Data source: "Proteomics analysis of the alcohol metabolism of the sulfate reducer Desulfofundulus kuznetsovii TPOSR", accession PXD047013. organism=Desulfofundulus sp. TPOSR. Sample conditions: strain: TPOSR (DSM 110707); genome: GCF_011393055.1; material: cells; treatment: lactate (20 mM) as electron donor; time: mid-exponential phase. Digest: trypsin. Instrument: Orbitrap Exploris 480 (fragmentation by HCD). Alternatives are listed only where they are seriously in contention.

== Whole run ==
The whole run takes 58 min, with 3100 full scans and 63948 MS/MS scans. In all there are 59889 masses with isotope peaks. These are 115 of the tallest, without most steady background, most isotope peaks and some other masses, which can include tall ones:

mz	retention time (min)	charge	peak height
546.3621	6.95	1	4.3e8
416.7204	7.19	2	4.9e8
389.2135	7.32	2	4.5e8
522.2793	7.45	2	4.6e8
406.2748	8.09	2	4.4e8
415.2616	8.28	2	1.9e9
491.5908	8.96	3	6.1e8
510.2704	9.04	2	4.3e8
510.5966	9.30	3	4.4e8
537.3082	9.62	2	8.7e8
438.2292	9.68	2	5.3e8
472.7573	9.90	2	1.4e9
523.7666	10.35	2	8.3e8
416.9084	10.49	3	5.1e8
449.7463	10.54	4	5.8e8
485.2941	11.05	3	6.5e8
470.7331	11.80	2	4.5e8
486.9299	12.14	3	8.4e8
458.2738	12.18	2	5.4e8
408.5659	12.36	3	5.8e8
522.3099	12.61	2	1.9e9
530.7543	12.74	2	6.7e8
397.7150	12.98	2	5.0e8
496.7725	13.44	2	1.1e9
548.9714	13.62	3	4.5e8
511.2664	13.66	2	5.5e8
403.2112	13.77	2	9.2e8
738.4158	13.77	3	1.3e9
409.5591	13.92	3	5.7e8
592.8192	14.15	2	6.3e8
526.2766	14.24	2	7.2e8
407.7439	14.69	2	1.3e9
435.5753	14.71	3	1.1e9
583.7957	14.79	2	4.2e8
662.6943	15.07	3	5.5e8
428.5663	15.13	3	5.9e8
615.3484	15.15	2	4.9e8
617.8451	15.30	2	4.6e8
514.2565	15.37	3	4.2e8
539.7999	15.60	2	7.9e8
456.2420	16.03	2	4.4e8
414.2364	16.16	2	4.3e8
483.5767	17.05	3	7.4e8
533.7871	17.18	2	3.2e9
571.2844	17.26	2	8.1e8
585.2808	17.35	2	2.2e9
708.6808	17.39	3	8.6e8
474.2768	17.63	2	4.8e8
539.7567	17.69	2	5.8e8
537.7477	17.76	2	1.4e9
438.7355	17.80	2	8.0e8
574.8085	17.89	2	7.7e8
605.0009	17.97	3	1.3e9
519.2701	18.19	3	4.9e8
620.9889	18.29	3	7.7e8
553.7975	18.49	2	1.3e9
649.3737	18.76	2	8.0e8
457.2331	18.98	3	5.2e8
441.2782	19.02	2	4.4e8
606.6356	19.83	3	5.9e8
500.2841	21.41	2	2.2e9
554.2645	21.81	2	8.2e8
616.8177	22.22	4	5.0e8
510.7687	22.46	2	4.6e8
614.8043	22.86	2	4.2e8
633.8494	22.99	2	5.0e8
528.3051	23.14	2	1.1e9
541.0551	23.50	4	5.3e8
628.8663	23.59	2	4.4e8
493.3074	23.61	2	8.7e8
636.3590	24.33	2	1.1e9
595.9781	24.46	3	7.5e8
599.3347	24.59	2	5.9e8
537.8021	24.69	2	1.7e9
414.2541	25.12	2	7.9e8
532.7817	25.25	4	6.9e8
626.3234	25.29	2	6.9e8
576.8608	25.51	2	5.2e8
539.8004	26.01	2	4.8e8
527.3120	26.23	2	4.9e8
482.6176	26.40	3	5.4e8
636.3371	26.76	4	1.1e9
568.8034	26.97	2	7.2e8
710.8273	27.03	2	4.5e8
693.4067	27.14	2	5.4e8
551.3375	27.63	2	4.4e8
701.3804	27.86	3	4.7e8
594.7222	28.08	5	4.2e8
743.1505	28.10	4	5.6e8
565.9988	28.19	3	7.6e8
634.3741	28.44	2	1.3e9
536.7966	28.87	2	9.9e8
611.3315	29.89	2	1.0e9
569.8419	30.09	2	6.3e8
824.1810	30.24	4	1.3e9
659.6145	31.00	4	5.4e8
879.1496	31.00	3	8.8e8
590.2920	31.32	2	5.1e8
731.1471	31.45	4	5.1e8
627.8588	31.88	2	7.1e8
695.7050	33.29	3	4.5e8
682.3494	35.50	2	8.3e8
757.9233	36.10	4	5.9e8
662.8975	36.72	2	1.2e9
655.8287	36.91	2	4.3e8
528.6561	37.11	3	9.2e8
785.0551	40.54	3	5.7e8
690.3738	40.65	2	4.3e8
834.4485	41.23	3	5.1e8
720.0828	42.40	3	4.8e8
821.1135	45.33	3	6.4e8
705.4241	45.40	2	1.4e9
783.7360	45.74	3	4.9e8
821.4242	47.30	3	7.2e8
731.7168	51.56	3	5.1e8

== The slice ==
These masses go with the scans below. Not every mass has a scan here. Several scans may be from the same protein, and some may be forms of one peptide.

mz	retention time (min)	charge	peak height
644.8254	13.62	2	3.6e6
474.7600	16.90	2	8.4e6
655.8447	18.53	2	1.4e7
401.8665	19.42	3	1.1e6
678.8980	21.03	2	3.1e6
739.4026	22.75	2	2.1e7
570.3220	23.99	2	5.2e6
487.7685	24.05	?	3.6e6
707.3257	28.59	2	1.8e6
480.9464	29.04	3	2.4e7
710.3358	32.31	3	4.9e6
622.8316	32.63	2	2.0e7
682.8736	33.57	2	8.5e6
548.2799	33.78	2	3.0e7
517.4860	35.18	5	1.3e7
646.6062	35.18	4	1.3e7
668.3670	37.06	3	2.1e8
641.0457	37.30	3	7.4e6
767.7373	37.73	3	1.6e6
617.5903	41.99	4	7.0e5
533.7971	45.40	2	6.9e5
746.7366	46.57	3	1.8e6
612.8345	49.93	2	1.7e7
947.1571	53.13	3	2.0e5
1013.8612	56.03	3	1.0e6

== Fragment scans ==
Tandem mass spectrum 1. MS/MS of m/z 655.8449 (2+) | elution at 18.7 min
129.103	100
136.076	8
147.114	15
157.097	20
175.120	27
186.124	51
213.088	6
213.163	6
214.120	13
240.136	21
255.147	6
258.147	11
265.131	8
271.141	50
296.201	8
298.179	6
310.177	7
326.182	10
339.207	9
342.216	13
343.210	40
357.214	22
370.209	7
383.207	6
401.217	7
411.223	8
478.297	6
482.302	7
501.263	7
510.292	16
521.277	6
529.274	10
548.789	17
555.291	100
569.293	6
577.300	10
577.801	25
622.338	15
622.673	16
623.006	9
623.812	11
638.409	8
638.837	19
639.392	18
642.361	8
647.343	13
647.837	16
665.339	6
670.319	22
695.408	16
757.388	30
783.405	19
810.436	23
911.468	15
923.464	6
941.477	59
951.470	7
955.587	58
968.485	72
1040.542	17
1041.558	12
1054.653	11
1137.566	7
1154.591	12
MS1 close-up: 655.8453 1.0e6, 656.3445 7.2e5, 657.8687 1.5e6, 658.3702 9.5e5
Proposed peptide: GVNVMDGKVTYK, probability 99%
Fragment assignments:
147.114: y1
310.177: y2
411.223: y3
510.292: y4
695.408: y6
810.436: y7
941.477: y8
1040.542: y9
1154.591: y10
577.801: y10^2+
157.097: b2
271.141: b3
370.209: b4
501.263: b10^2+
339.207: y6-18^2+
923.464: y8-18
1137.566: y10-17
569.293: y10-17^2+
129.103: a2
342.216: a4
136.076: Y immonium

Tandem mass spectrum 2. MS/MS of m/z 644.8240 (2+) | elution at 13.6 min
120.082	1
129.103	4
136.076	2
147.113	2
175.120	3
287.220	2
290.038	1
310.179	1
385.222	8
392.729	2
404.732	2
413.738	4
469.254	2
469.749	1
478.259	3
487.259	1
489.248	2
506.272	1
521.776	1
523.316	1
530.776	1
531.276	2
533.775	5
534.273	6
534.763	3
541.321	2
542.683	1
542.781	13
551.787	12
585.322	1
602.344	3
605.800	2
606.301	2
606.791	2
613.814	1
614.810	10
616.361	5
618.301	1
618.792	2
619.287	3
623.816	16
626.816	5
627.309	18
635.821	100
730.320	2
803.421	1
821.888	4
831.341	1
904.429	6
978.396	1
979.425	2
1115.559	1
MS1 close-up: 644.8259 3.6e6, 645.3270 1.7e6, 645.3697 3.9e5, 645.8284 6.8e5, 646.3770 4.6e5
Proposed peptide: RLDREREEW, probability 98%
Fragment assignments:
619.287: y4
904.429: y6
385.222: b3
541.321: b4
413.738: b6^2+
478.259: b7^2+
542.781: b8^2+
730.320: y5-18
523.316: b4-18
404.732: b6-18^2+
469.254: b7-18^2+
469.749: b7-17^2+
533.775: b8-18^2+
534.273: b8-17^2+
635.821: p-18^2+

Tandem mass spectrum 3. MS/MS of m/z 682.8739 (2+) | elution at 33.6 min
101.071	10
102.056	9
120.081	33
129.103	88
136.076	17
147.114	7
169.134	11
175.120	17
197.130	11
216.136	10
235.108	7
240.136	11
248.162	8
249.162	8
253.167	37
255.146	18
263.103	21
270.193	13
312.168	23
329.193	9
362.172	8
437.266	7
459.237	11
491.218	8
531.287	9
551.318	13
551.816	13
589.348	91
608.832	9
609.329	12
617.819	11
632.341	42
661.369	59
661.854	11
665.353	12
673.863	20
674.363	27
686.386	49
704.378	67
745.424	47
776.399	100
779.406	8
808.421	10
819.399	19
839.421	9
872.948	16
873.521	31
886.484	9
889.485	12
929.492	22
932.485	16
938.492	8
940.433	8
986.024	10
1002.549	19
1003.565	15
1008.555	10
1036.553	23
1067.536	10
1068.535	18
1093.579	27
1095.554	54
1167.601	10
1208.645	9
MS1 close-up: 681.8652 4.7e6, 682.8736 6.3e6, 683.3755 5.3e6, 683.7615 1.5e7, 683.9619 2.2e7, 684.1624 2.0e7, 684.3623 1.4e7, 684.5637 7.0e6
Proposed peptide: LRYLDDIFGPR, probability 99%
Fragment assignments:
175.120: y1
329.193: y3
589.348: y5
704.378: y6
819.399: y7
932.485: y8
1095.554: y9
270.193: b2
661.369: b5
776.399: b6
889.485: b7
1036.553: b8
1093.579: b9
255.146: y2-17
312.168: y3-17
459.237: y4-17
617.819: y10-17^2+
253.167: b2-17
1008.555: a8
673.863: p-18^2+
674.363: p-17^2+
491.218: int DDIF
120.081: F immonium
136.076: Y immonium

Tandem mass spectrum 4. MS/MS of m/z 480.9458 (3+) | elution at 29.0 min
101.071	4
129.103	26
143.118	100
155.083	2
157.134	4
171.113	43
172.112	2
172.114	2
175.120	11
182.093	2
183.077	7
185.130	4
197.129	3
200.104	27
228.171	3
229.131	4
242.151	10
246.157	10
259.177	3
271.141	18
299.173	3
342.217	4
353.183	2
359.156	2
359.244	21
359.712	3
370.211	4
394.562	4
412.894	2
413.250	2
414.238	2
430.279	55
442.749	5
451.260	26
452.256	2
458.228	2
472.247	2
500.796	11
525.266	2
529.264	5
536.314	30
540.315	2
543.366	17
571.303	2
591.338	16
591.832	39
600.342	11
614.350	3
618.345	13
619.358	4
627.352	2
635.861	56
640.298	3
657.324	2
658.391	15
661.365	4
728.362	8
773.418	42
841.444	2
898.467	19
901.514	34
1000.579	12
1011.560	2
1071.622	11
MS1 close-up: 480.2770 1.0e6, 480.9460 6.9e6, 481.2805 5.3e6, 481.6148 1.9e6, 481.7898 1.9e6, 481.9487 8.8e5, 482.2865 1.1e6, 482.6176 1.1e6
Proposed peptide: GLAQAVKDDIALAR, probability 99%
Fragment assignments:
175.120: y1
246.157: y2
359.244: y3
430.279: y4
543.366: y5
658.391: y6
773.418: y7
901.514: y8
451.260: y8^2+
1000.579: y9
500.796: y9^2+
1071.622: y10
536.314: y10^2+
600.342: y11^2+
635.861: y12^2+
171.113: b2
242.151: b3
370.211: b4
540.315: b6
898.467: b9
1011.560: b10
229.131: y2-17
342.217: y3-17
413.250: y4-17
442.749: y8-17^2+
591.338: y11-18^2+
591.832: y11-17^2+
627.352: y12-17^2+
353.183: b4-17
143.118: a2
157.134: int LA-28
185.130: int LA
200.104: int AQ
228.171: int VK
271.141: int AQA
299.173: int QAV
359.156: int KDD
414.238: int AVKD
458.228: int VKDD
101.071: Q immonium
172.114: b2 isotope

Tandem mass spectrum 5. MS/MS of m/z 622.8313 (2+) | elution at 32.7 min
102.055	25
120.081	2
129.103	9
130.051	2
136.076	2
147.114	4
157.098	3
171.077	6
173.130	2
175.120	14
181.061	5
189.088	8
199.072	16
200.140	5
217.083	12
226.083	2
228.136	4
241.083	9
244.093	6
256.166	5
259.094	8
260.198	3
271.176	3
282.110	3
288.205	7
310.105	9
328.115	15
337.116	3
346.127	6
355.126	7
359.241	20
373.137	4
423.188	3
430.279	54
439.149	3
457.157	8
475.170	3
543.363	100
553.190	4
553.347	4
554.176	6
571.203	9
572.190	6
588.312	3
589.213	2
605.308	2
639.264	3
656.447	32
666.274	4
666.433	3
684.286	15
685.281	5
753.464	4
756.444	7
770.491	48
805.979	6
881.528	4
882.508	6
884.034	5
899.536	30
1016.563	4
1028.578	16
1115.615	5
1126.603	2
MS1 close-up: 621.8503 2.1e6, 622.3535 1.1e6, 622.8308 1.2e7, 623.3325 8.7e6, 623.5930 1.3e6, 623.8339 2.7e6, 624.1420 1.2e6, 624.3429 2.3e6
Proposed peptide: unassigned

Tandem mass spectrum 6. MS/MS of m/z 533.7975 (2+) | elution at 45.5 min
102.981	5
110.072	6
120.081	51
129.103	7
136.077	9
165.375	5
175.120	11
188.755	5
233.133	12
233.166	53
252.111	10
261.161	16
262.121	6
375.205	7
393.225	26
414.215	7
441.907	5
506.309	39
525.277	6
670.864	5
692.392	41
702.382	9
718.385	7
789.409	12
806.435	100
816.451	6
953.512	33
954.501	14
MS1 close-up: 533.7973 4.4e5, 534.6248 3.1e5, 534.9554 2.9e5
Proposed peptide: LFNWLFAR, probability 99%
Fragment assignments:
175.120: y1
393.225: y3
506.309: y4
692.392: y5
806.435: y6
953.512: y7
261.161: b2
375.205: b3
789.409: y6-17
233.166: a2
262.121: int FN
414.215: int NWL
120.081: F immonium

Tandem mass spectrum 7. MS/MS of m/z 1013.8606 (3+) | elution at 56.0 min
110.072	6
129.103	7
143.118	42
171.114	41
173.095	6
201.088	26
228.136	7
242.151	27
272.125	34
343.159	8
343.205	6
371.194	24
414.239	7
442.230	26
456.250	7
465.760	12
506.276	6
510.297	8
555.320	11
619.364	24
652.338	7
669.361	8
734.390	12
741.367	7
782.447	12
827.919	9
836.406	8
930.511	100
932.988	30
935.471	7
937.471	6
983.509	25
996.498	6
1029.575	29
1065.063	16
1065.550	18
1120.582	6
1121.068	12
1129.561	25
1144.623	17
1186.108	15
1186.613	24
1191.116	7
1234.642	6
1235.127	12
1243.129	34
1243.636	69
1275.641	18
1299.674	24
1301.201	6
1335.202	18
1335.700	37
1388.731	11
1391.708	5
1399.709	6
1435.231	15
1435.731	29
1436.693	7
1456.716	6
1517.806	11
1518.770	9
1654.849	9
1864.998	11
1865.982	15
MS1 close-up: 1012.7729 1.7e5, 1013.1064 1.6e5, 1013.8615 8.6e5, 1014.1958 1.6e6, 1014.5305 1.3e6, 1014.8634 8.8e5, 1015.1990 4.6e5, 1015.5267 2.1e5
Proposed peptide: not identified

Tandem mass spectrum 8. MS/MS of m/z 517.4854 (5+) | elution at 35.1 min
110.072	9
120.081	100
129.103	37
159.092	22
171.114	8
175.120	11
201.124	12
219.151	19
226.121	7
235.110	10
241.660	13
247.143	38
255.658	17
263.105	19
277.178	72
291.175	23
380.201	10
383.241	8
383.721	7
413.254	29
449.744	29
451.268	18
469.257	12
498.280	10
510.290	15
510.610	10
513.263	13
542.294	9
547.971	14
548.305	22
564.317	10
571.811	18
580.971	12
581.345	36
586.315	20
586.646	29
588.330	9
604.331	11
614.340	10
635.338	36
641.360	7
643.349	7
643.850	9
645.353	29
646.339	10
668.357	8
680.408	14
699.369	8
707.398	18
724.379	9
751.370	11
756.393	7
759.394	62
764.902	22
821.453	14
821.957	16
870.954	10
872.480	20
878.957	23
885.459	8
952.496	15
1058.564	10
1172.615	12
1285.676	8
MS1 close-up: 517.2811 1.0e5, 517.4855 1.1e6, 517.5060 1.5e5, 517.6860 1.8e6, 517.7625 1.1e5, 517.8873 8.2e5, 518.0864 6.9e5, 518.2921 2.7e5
Proposed peptide: VAKNPAVFDLDKLNWLNGHYIR, probability 99%
Fragment assignments:
175.120: y1
451.268: y3
588.330: y4
645.353: y5
759.394: y6
380.201: y6^2+
872.480: y7
1058.564: y8
1172.615: y9
1285.676: y10
643.349: y10^2+
707.398: y11^2+
764.902: y12^2+
821.453: y13^2+
547.971: y13^3+
878.957: y14^2+
586.315: y14^3+
952.496: y15^2+
635.338: y15^3+
668.357: y16^3+
171.114: b2
413.254: b4
255.658: b5^2+
581.345: b6
291.175: b6^2+
680.408: b7
756.393: y12-17^2+
247.143: b5-17^2+
564.317: b6-17
641.360: b12-17^2+
235.110: int FD-28
263.105: int FD
110.072: H immonium
120.081: F immonium
159.092: W immonium
548.305: y13^3+ isotope
586.646: y14^3+ isotope
643.850: y10^2+ isotope
821.957: y13^2+ isotope

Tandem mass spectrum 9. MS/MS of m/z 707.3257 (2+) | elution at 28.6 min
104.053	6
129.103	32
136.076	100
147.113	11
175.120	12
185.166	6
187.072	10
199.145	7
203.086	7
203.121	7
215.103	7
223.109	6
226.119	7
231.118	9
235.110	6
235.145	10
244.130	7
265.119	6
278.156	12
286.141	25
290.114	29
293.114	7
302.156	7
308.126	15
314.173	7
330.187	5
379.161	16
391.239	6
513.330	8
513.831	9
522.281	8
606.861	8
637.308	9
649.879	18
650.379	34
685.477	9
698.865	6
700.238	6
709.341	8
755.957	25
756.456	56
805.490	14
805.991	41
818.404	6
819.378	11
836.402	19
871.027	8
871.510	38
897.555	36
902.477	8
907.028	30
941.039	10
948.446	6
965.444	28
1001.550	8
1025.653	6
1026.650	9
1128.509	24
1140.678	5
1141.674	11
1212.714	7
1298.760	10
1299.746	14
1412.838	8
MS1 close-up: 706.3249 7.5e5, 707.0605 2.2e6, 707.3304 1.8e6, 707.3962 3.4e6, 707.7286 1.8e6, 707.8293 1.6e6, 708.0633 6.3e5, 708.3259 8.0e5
Proposed peptide: ADVYEQADMIMK, probability 99%
Fragment assignments:
147.113: y1
278.156: y2
391.239: y3
522.281: y4
637.308: y5
836.402: y7
965.444: y8
1128.509: y9
187.072: b2
286.141: b3
129.103: y1-18
819.378: y7-17
104.053: M immonium
136.076: Y immonium

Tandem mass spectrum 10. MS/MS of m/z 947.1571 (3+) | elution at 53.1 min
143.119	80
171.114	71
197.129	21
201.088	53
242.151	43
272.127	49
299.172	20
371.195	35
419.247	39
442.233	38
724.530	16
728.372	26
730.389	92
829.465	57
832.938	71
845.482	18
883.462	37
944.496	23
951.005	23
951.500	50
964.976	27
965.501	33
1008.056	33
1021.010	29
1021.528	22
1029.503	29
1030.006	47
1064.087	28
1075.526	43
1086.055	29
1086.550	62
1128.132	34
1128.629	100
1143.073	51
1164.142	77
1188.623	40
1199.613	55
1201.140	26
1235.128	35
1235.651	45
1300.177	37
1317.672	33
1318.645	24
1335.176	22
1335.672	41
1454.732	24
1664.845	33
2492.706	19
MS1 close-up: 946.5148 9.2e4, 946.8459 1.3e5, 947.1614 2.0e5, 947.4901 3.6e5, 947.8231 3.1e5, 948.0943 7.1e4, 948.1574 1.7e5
Proposed peptide: none found

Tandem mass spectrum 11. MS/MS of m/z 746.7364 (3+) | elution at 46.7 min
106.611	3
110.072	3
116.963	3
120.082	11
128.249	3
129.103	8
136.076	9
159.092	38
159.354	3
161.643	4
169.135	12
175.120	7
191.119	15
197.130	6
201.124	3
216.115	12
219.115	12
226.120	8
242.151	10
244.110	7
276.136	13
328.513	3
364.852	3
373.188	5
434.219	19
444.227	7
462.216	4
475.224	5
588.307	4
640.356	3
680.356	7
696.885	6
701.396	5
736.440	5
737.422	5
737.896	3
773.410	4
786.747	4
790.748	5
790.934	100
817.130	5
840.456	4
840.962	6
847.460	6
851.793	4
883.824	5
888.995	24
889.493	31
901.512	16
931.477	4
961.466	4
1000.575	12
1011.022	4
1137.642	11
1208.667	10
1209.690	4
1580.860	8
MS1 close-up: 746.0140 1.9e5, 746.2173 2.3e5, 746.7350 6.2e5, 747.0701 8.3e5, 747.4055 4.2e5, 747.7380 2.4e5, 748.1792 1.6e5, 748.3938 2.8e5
Proposed peptide: AFGWPVPQFAHVSLILGQDR, probability 99%
Fragment assignments:
175.120: y1
475.224: y4
588.307: y5
701.396: y6
901.512: y8
1000.575: y9
1137.642: y10
1208.667: y11
1580.860: y14
790.934: y14^2+
888.995: y16^2+
219.115: b2
276.136: b3
462.216: b4
191.119: a2
434.219: a4
169.135: int PV-28
197.130: int PV
201.124: int SL
216.115: int GW-28
226.120: int PQ
244.110: int GW
373.188: int PQF
444.227: int PQFA
680.356: int PQFAHV
110.072: H immonium
120.082: F immonium
159.092: W immonium
889.493: y16^2+ isotope

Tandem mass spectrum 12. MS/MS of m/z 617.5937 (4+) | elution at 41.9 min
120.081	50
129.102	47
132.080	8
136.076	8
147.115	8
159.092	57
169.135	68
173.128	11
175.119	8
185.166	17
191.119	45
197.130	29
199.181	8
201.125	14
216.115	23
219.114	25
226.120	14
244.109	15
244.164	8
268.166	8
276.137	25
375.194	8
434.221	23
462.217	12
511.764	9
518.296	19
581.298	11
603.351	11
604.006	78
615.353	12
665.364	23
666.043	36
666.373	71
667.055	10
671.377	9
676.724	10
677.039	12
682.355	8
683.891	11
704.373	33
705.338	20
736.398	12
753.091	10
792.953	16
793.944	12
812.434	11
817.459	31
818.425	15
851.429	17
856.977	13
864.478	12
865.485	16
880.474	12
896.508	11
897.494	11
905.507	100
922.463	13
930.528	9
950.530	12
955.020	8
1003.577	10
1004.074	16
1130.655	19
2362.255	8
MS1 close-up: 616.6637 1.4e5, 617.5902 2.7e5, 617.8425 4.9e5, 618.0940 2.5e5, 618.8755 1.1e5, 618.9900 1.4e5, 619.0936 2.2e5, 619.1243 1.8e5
Relative to scan 11, this peptide measures about 229.16 Da heavier. Shared peaks include scan 11's b2, b3 and b4. Shifted by that mass, divided by the ion's charge: that scan's y4 to 704.373 (y6 here), y5 to 817.459 (y7 here), y8 to 1130.655 (y10 here), y14^2+ to 905.507 (y16^2+ here), y16^2+ to 1003.577 (y18^2+ here).
Proposed peptide: AFGWPVPQFAHVSLILGQDRTK, probability 90%
Fragment assignments:
147.115: y1
704.373: y6
817.459: y7
930.528: y8
1130.655: y10
683.891: y12^2+
792.953: y14^2+
856.977: y15^2+
905.507: y16^2+
604.006: y16^3+
1003.577: y18^2+
219.114: b2
276.137: b3
462.217: b4
129.102: y1-18
896.508: y16-18^2+
191.119: a2
434.221: a4
169.135: int PV-28
173.128: int SL-28
197.130: int PV
201.125: int SL
216.115: int GW-28
226.120: int PQ
244.109: int GW
120.081: F immonium
159.092: W immonium
1004.074: y18^2+ isotope
Likely interfering peptide: LYGAGQDLLADAFSGNIK (3+, m/z 618.32): y5 518.296, y6 665.364, y7 736.398, y8 851.429, y9 922.463

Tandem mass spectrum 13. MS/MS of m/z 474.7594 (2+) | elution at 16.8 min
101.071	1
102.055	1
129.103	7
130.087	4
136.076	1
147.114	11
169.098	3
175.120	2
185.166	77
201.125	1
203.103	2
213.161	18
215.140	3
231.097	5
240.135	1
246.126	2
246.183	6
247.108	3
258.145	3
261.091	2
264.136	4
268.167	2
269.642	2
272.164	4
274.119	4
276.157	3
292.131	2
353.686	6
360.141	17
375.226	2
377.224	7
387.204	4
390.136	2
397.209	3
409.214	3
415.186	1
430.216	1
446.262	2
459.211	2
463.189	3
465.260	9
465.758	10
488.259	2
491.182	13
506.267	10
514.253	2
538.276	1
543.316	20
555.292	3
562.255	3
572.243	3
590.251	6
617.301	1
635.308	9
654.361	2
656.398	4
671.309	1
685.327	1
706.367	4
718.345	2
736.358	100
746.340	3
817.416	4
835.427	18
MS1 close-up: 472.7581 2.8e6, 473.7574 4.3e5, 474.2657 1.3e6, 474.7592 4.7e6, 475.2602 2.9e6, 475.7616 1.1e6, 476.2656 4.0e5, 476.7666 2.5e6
Proposed peptide: LVTEEMVK, probability 99%
Fragment assignments:
147.114: y1
246.183: y2
377.224: y3
506.267: y4
635.308: y5
736.358: y6
835.427: y7
213.161: b2
129.103: y1-18
130.087: y1-17
488.259: y4-18
617.301: y5-18
718.345: y6-18
817.416: y7-18
409.214: y7-18^2+
685.327: b6-18
185.166: a2
465.758: p-18^2+
201.125: int VT
203.103: int TE-28
231.097: int TE
261.091: int EM
360.141: int TEE
390.136: int EEM
459.211: int VTEE
491.182: int TEEM
102.055: E immonium
Likely interfering peptide: QYIPAVEK (2+, m/z 474.27): y2 276.157, b2 292.131, y3 375.226, y4 446.262, y5 543.316, y6 656.398

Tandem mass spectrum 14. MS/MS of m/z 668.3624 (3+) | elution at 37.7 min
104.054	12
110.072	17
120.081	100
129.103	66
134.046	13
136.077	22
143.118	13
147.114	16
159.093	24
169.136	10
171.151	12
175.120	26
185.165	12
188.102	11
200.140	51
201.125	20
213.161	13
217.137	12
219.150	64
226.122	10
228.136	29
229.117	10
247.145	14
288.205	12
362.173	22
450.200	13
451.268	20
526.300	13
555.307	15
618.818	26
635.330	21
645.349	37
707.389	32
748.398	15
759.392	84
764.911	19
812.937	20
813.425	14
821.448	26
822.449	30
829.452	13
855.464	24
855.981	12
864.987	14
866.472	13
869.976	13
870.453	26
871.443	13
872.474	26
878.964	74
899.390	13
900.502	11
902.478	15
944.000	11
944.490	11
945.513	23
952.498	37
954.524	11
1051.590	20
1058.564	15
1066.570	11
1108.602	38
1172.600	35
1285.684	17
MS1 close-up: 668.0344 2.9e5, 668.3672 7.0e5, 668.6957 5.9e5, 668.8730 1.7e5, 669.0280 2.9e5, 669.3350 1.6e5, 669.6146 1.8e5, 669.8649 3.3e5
Compared with scan 8, this peptide measures about 580.33 Da lighter. The peaks in common include that scan's y9, y10, y11^2+, y12^2+, y13^2+, y14^2+, y15^2+ and y15^3+.
Proposed peptide: VFDLDKLNWLNGHYIR, probability 90%
Fragment assignments:
175.120: y1
288.205: y2
451.268: y3
645.349: y5
759.392: y6
872.474: y7
1058.564: y8
1172.600: y9
1285.684: y10
707.389: y11^2+
764.911: y12^2+
821.448: y13^2+
878.964: y14^2+
952.498: y15^2+
635.330: y15^3+
247.145: b2
362.173: b3
945.513: b8
812.937: y13-17^2+
870.453: y14-17^2+
219.150: a2
200.140: int LN-28
228.136: int LN
110.072: H immonium
120.081: F immonium
136.077: Y immonium
159.093: W immonium

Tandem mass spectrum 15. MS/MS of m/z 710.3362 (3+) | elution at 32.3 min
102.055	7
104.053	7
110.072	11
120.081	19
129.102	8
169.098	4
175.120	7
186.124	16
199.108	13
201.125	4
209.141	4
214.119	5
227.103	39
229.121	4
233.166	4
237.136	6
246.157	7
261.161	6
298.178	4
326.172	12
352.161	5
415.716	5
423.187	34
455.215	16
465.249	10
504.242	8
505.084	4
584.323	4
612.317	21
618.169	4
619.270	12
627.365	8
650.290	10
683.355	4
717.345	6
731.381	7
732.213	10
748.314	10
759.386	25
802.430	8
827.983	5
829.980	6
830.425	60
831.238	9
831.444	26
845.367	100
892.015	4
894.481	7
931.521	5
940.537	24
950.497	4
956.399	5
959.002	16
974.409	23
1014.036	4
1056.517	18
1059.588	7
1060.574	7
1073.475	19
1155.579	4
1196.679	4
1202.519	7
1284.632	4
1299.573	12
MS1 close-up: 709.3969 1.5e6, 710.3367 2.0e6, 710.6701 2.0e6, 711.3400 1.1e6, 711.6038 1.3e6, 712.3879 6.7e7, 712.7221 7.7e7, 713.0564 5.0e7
Proposed peptide: HVDIFFAPEVEPEDEEAR, probability 99%
Fragment assignments:
175.120: y1
246.157: y2
504.242: y4
619.270: y5
748.314: y6
845.367: y7
423.187: y7^2+
974.409: y8
1073.475: y9
1202.519: y10
1299.573: y11
650.290: y11^2+
237.136: b2
352.161: b3
465.249: b4
612.317: b5
759.386: b6
830.425: b7
415.716: b7^2+
1056.517: b9
1155.579: b10
1284.632: b11
956.399: y8-18
209.141: a2
584.323: a5
802.430: a7
169.098: int AP
199.108: int PE-28
201.125: int DI-28
227.103: int PE
229.121: int DI
233.166: int IF-28
261.161: int IF
326.172: int PEV
455.215: int PEVE
102.055: E immonium
110.072: H immonium
120.081: F immonium

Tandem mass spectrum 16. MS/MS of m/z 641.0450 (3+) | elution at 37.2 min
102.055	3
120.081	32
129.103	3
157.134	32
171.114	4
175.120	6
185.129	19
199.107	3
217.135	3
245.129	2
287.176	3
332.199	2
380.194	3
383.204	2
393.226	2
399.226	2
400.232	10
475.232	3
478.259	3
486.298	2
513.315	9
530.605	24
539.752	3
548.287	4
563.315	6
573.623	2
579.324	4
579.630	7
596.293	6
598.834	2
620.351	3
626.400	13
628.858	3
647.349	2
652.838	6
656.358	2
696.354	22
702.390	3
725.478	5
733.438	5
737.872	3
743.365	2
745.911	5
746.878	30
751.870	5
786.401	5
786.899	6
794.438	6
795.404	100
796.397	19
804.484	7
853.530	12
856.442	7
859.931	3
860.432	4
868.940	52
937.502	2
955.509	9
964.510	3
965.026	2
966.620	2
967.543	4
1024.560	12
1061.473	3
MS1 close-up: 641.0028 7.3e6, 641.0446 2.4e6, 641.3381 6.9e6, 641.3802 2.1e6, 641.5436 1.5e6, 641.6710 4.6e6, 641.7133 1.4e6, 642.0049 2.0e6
Proposed peptide: EAVKEADLVIGAVLIPGAR, probability 99%
Fragment assignments:
175.120: y1
400.232: y4
513.315: y5
626.400: y6
725.478: y7
853.530: y9
966.620: y10
743.365: b7
856.442: b8
955.509: b9
478.259: b9^2+
563.315: b11^2+
598.834: b12^2+
383.204: y4-17
937.502: b9-18
102.055: a1

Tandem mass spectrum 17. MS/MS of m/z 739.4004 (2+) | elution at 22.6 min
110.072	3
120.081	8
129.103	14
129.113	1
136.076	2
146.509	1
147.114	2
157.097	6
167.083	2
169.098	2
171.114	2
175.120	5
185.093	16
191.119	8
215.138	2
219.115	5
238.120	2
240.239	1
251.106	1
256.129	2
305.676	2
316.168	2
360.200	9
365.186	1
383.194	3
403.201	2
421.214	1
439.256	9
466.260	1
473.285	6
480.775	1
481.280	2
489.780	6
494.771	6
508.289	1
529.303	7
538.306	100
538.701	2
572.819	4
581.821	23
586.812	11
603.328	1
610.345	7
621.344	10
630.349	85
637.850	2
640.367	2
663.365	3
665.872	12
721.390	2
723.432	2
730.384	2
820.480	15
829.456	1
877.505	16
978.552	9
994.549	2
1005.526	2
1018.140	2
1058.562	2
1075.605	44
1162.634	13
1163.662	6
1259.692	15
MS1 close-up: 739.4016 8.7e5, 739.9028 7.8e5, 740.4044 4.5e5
Proposed peptide: FAPSPTGPLHIGGAR, probability 99%
Fragment assignments:
175.120: y1
360.200: y4
473.285: y5
610.345: y6
723.432: y7
820.480: y8
877.505: y9
439.256: y9^2+
978.552: y10
489.780: y10^2+
1075.605: y11
538.306: y11^2+
1162.634: y12
581.821: y12^2+
1259.692: y13
630.349: y13^2+
665.872: y14^2+
219.115: b2
316.168: b3
403.201: b4
1005.526: b10
480.775: y10-18^2+
1058.562: y11-17
529.303: y11-18^2+
572.819: y12-18^2+
621.344: y13-18^2+
191.119: a2
730.384: p-18^2+
157.097: int PS-28
167.083: int PS-18
169.098: int AP
171.114: int IG
185.093: int PS
238.120: int APS-18
256.129: int APS
383.194: int PSPT
603.328: int PTGPLH
110.072: H immonium
120.081: F immonium
129.113: R immonium
481.280: y10-18^2+ isotope

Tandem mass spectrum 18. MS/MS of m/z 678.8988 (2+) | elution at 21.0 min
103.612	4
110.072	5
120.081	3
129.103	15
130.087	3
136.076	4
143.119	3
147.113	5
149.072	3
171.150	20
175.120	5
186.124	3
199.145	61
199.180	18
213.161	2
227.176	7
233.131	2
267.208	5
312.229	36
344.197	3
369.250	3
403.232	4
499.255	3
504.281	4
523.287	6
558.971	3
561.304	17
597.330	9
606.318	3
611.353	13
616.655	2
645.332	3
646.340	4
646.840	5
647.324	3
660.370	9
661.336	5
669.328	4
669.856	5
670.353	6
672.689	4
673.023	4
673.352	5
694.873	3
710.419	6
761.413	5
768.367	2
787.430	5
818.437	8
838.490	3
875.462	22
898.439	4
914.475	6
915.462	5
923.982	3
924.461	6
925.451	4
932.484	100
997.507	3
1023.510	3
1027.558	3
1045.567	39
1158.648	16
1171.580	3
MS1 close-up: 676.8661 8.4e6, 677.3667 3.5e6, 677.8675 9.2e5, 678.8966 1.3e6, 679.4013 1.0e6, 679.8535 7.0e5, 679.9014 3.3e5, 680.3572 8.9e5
Proposed peptide: VVIIGGGTVGTNAAK, probability 99%
Fragment assignments:
147.113: y1
403.232: y4
504.281: y5
561.304: y6
660.370: y7
761.413: y8
818.437: y9
875.462: y10
932.484: y11
1045.567: y12
523.287: y12^2+
1158.648: y13
199.145: b2
312.229: b3
129.103: y1-18
130.087: y1-17
914.475: y11-18
915.462: y11-17
1027.558: y12-18
171.150: a2
199.180: int II-28
213.161: int VI
227.176: int II

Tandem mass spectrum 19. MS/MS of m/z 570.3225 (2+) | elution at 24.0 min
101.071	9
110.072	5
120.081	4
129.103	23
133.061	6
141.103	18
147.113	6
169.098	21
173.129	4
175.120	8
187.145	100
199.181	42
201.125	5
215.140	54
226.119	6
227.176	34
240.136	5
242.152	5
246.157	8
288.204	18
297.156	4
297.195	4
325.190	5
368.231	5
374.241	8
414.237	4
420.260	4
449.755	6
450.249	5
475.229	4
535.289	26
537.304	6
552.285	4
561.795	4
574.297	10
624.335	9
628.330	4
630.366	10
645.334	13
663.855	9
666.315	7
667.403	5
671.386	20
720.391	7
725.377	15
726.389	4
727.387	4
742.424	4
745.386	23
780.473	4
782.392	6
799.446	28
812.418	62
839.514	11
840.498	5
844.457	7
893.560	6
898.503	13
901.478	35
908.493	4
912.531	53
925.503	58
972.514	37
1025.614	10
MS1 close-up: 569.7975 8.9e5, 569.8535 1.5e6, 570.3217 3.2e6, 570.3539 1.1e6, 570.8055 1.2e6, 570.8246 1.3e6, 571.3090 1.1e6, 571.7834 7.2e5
Proposed peptide: TLISTSYNIK, probability 99%
Fragment assignments:
147.113: y1
374.241: y3
537.304: y4
624.335: y5
812.418: y7
925.503: y8
215.140: b2
129.103: y1-18
187.145: a2

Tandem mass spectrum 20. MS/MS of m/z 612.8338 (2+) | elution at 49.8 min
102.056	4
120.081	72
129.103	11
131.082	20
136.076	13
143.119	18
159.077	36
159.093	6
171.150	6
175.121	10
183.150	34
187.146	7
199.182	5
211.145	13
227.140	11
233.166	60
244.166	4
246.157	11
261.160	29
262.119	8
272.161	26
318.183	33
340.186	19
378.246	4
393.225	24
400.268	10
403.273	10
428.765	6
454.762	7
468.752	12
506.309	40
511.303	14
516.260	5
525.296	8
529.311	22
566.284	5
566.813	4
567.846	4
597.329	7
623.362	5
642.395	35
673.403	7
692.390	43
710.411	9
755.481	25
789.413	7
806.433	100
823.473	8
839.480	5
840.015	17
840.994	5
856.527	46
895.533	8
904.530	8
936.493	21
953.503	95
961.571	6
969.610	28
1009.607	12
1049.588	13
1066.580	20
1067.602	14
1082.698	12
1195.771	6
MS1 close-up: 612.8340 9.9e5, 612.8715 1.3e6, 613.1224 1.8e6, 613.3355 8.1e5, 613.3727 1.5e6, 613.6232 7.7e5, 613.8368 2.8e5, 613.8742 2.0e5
Relative to scan 6, the neutral mass is about 158.07 Da heavier. Recurring here: that scan's y1, y3, y4, y5, y6 and y7.
Proposed peptide: SALFNWLFAR, probability 99%
Fragment assignments:
175.121: y1
246.157: y2
393.225: y3
506.309: y4
692.390: y5
806.433: y6
953.503: y7
1066.580: y8
159.077: b2
272.161: b3
789.413: y6-17
131.082: a2
244.166: a3
233.166: int LF-28
261.160: int LF
262.119: int FN
120.081: F immonium
159.093: W immonium

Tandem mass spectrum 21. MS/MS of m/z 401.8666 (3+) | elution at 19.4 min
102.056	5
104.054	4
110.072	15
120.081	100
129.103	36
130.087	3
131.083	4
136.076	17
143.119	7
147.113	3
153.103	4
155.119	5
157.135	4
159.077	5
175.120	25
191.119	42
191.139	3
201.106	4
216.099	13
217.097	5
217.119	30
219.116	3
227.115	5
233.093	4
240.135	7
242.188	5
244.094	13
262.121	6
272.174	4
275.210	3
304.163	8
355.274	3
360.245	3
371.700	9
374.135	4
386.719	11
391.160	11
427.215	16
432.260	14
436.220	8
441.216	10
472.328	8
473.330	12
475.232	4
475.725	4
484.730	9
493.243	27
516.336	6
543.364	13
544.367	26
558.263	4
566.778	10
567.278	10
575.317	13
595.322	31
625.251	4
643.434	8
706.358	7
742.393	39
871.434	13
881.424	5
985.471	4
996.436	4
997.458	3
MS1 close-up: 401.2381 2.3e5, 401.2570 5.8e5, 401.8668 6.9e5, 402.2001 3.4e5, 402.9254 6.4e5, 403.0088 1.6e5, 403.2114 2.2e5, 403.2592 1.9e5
Proposed peptide: AFNEFYKER, probability 99%
Fragment assignments:
175.120: y1
304.163: y2
432.260: y3
595.322: y4
742.393: y5
371.700: y5^2+
871.434: y6
436.220: y6^2+
985.471: y7
493.243: y7^2+
566.778: y8^2+
219.116: b2
427.215: y6-18^2+
484.730: y7-17^2+
558.263: y8-17^2+
201.106: b2-18
191.119: a2
216.099: int NE-28
244.094: int NE
262.121: int FN
391.160: int FNE
102.056: E immonium
120.081: F immonium
136.076: Y immonium
567.278: y8^2+ isotope

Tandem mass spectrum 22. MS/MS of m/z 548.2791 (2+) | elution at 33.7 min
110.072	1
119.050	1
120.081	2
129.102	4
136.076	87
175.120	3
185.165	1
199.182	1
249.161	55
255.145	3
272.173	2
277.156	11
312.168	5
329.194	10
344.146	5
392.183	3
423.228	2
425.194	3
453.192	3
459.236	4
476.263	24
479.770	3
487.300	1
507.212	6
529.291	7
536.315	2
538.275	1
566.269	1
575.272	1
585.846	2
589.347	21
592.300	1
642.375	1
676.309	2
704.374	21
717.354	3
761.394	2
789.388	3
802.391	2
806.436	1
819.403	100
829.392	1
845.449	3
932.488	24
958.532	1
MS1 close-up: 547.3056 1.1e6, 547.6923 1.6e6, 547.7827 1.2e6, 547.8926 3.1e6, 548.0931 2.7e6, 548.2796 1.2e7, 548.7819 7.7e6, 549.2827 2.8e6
Compared with scan 3, this peptide measures about 269.19 Da lighter. The peaks in common include scan 3's y1, y3, y5, y6, y7 and y8. Moved by the same mass: scan 3's b5 to 392.183 (b3 here), b6 to 507.212 (b4 here).
Proposed peptide: YLDDIFGPR, probability 99%
Fragment assignments:
175.120: y1
272.173: y2
329.194: y3
476.263: y4
589.347: y5
704.374: y6
819.403: y7
932.488: y8
277.156: b2
392.183: b3
507.212: b4
255.145: y2-17
312.168: y3-17
459.236: y4-17
249.161: a2
344.146: int LDD
120.081: F immonium
136.076: Y immonium
Likely interfering peptide: RPDGSYIKFDENAAVIIKDDKSPR (5+, m/z 547.69): y4 487.300, b6 676.309, y6 717.354, b7 789.388, y7 845.449, y8 958.532

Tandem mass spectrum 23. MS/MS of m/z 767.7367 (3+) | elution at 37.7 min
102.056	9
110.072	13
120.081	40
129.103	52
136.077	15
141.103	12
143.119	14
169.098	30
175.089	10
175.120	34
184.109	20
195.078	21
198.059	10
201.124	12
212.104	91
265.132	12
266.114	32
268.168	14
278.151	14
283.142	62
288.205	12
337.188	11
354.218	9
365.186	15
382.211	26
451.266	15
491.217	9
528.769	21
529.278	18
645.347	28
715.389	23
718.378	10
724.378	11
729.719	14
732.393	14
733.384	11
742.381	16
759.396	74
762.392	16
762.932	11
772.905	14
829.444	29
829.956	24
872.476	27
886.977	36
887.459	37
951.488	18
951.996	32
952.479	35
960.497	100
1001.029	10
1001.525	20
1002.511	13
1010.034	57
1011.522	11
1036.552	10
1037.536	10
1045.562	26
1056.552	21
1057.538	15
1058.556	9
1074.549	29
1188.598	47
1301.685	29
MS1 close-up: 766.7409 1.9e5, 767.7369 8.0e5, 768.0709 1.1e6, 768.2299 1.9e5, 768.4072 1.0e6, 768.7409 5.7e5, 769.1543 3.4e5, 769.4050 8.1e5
Relative to scan 8, this peptide measures about 282.20 Da lighter. Shared peaks include that scan's y1, y3, y5, y6 and y7.
Proposed peptide: NPAVFDLDKLNW[Oxidation]LNGHYIR, probability 75%
Fragment assignments:
175.120: y1
288.205: y2
451.266: y3
645.347: y5
759.396: y6
872.476: y7
1074.549: y8
1188.598: y9
1301.685: y10
715.389: y11^2+
772.905: y12^2+
829.444: y13^2+
886.977: y14^2+
960.497: y15^2+
1010.034: y16^2+
1045.562: y17^2+
729.719: y18^3+
212.104: b2
283.142: b3
382.211: b4
529.278: b5
1057.538: y8-17
951.488: y15-18^2+
951.996: y15-17^2+
1001.029: y16-18^2+
1001.525: y16-17^2+
1036.552: y17-18^2+
195.078: b2-17
265.132: b3-18
266.114: b3-17
365.186: b4-17
184.109: a2
354.218: a4
141.103: int PA-28
169.098: int PA
268.168: int PAV
491.217: int FDLD
110.072: H immonium
120.081: F immonium
136.077: Y immonium

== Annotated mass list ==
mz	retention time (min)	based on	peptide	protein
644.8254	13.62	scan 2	RLDREREEW	AbrB/MazE/SpoVT family DNA-binding domain-containing protein (A0A6N7IPU2)
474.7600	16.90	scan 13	LVTEEMVK	Alanine dehydrogenase (A0A1M6BS08)
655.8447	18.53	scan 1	GVNVMDGKVTYK	Alanine dehydrogenase (A0A1M6BS08)
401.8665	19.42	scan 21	AFNEFYKER	Transposase (A0A1M6D6S1)
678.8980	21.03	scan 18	VVIIGGGTVGTNAAK	Alanine dehydrogenase (A0A1M6BS08)
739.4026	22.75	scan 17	FAPSPTGPLHIGGAR	gltX
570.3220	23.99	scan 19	TLISTSYNIK	Alanine dehydrogenase (A0A1M6BS08)
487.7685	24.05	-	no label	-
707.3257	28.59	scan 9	ADVYEQADMIMK	Alanine dehydrogenase (A0A1M6BS08)
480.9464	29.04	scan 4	GLAQAVKDDIALAR	Alanine dehydrogenase (A0A1M6BS08)
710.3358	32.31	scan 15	HVDIFFAPEVEPEDEEAR	gltX
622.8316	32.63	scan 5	no label	-
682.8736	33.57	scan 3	LRYLDDIFGPR	Alanine dehydrogenase (A0A1M6BS08)
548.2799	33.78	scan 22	YLDDIFGPR	Alanine dehydrogenase (A0A1M6BS08)
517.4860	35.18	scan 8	VAKNPAVFDLDKLNWLNGHYIR	gltX
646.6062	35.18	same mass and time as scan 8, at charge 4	VAKNPAVFDLDKLNWLNGHYIR	gltX
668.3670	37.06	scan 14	VFDLDKLNWLNGHYIR	gltX
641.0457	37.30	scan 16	EAVKEADLVIGAVLIPGAR	Alanine dehydrogenase (A0A1M6BS08)
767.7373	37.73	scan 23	NPAVFDLDKLNW[Oxidation]LNGHYIR (uncertain)	gltX, if the peptide is right
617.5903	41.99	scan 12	AFGWPVPQFAHVSLILGQDRTK	gltX
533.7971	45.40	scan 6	LFNWLFAR	gltX
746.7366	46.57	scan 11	AFGWPVPQFAHVSLILGQDR	gltX
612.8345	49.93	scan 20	SALFNWLFAR	gltX
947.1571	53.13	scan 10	no label	-
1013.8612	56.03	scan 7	no label	-

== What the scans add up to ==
- Scans 1, 3, 4, 9, 13, 16, 18, 19 and 22: 9 peptides of Alanine dehydrogenase (SAMN02745219_00489, A0A1M6BS08, Desulfofundulus thermosubterraneus). These scans cover residues 62-73, 171-185, 204-214, 217-245, 249-256 and 329-354 of its 381 residues.
- Scans 6, 8, 11, 12, 14, 15, 17 and 20: 8 peptides of Glutamate--tRNA ligase (gltX, A0A1M6G3F8, Desulfofundulus thermosubterraneus). These scans cover residues 8-32, 230-251, 306-327 and 380-397 of its 482 residues. Scan 23 may belong here too.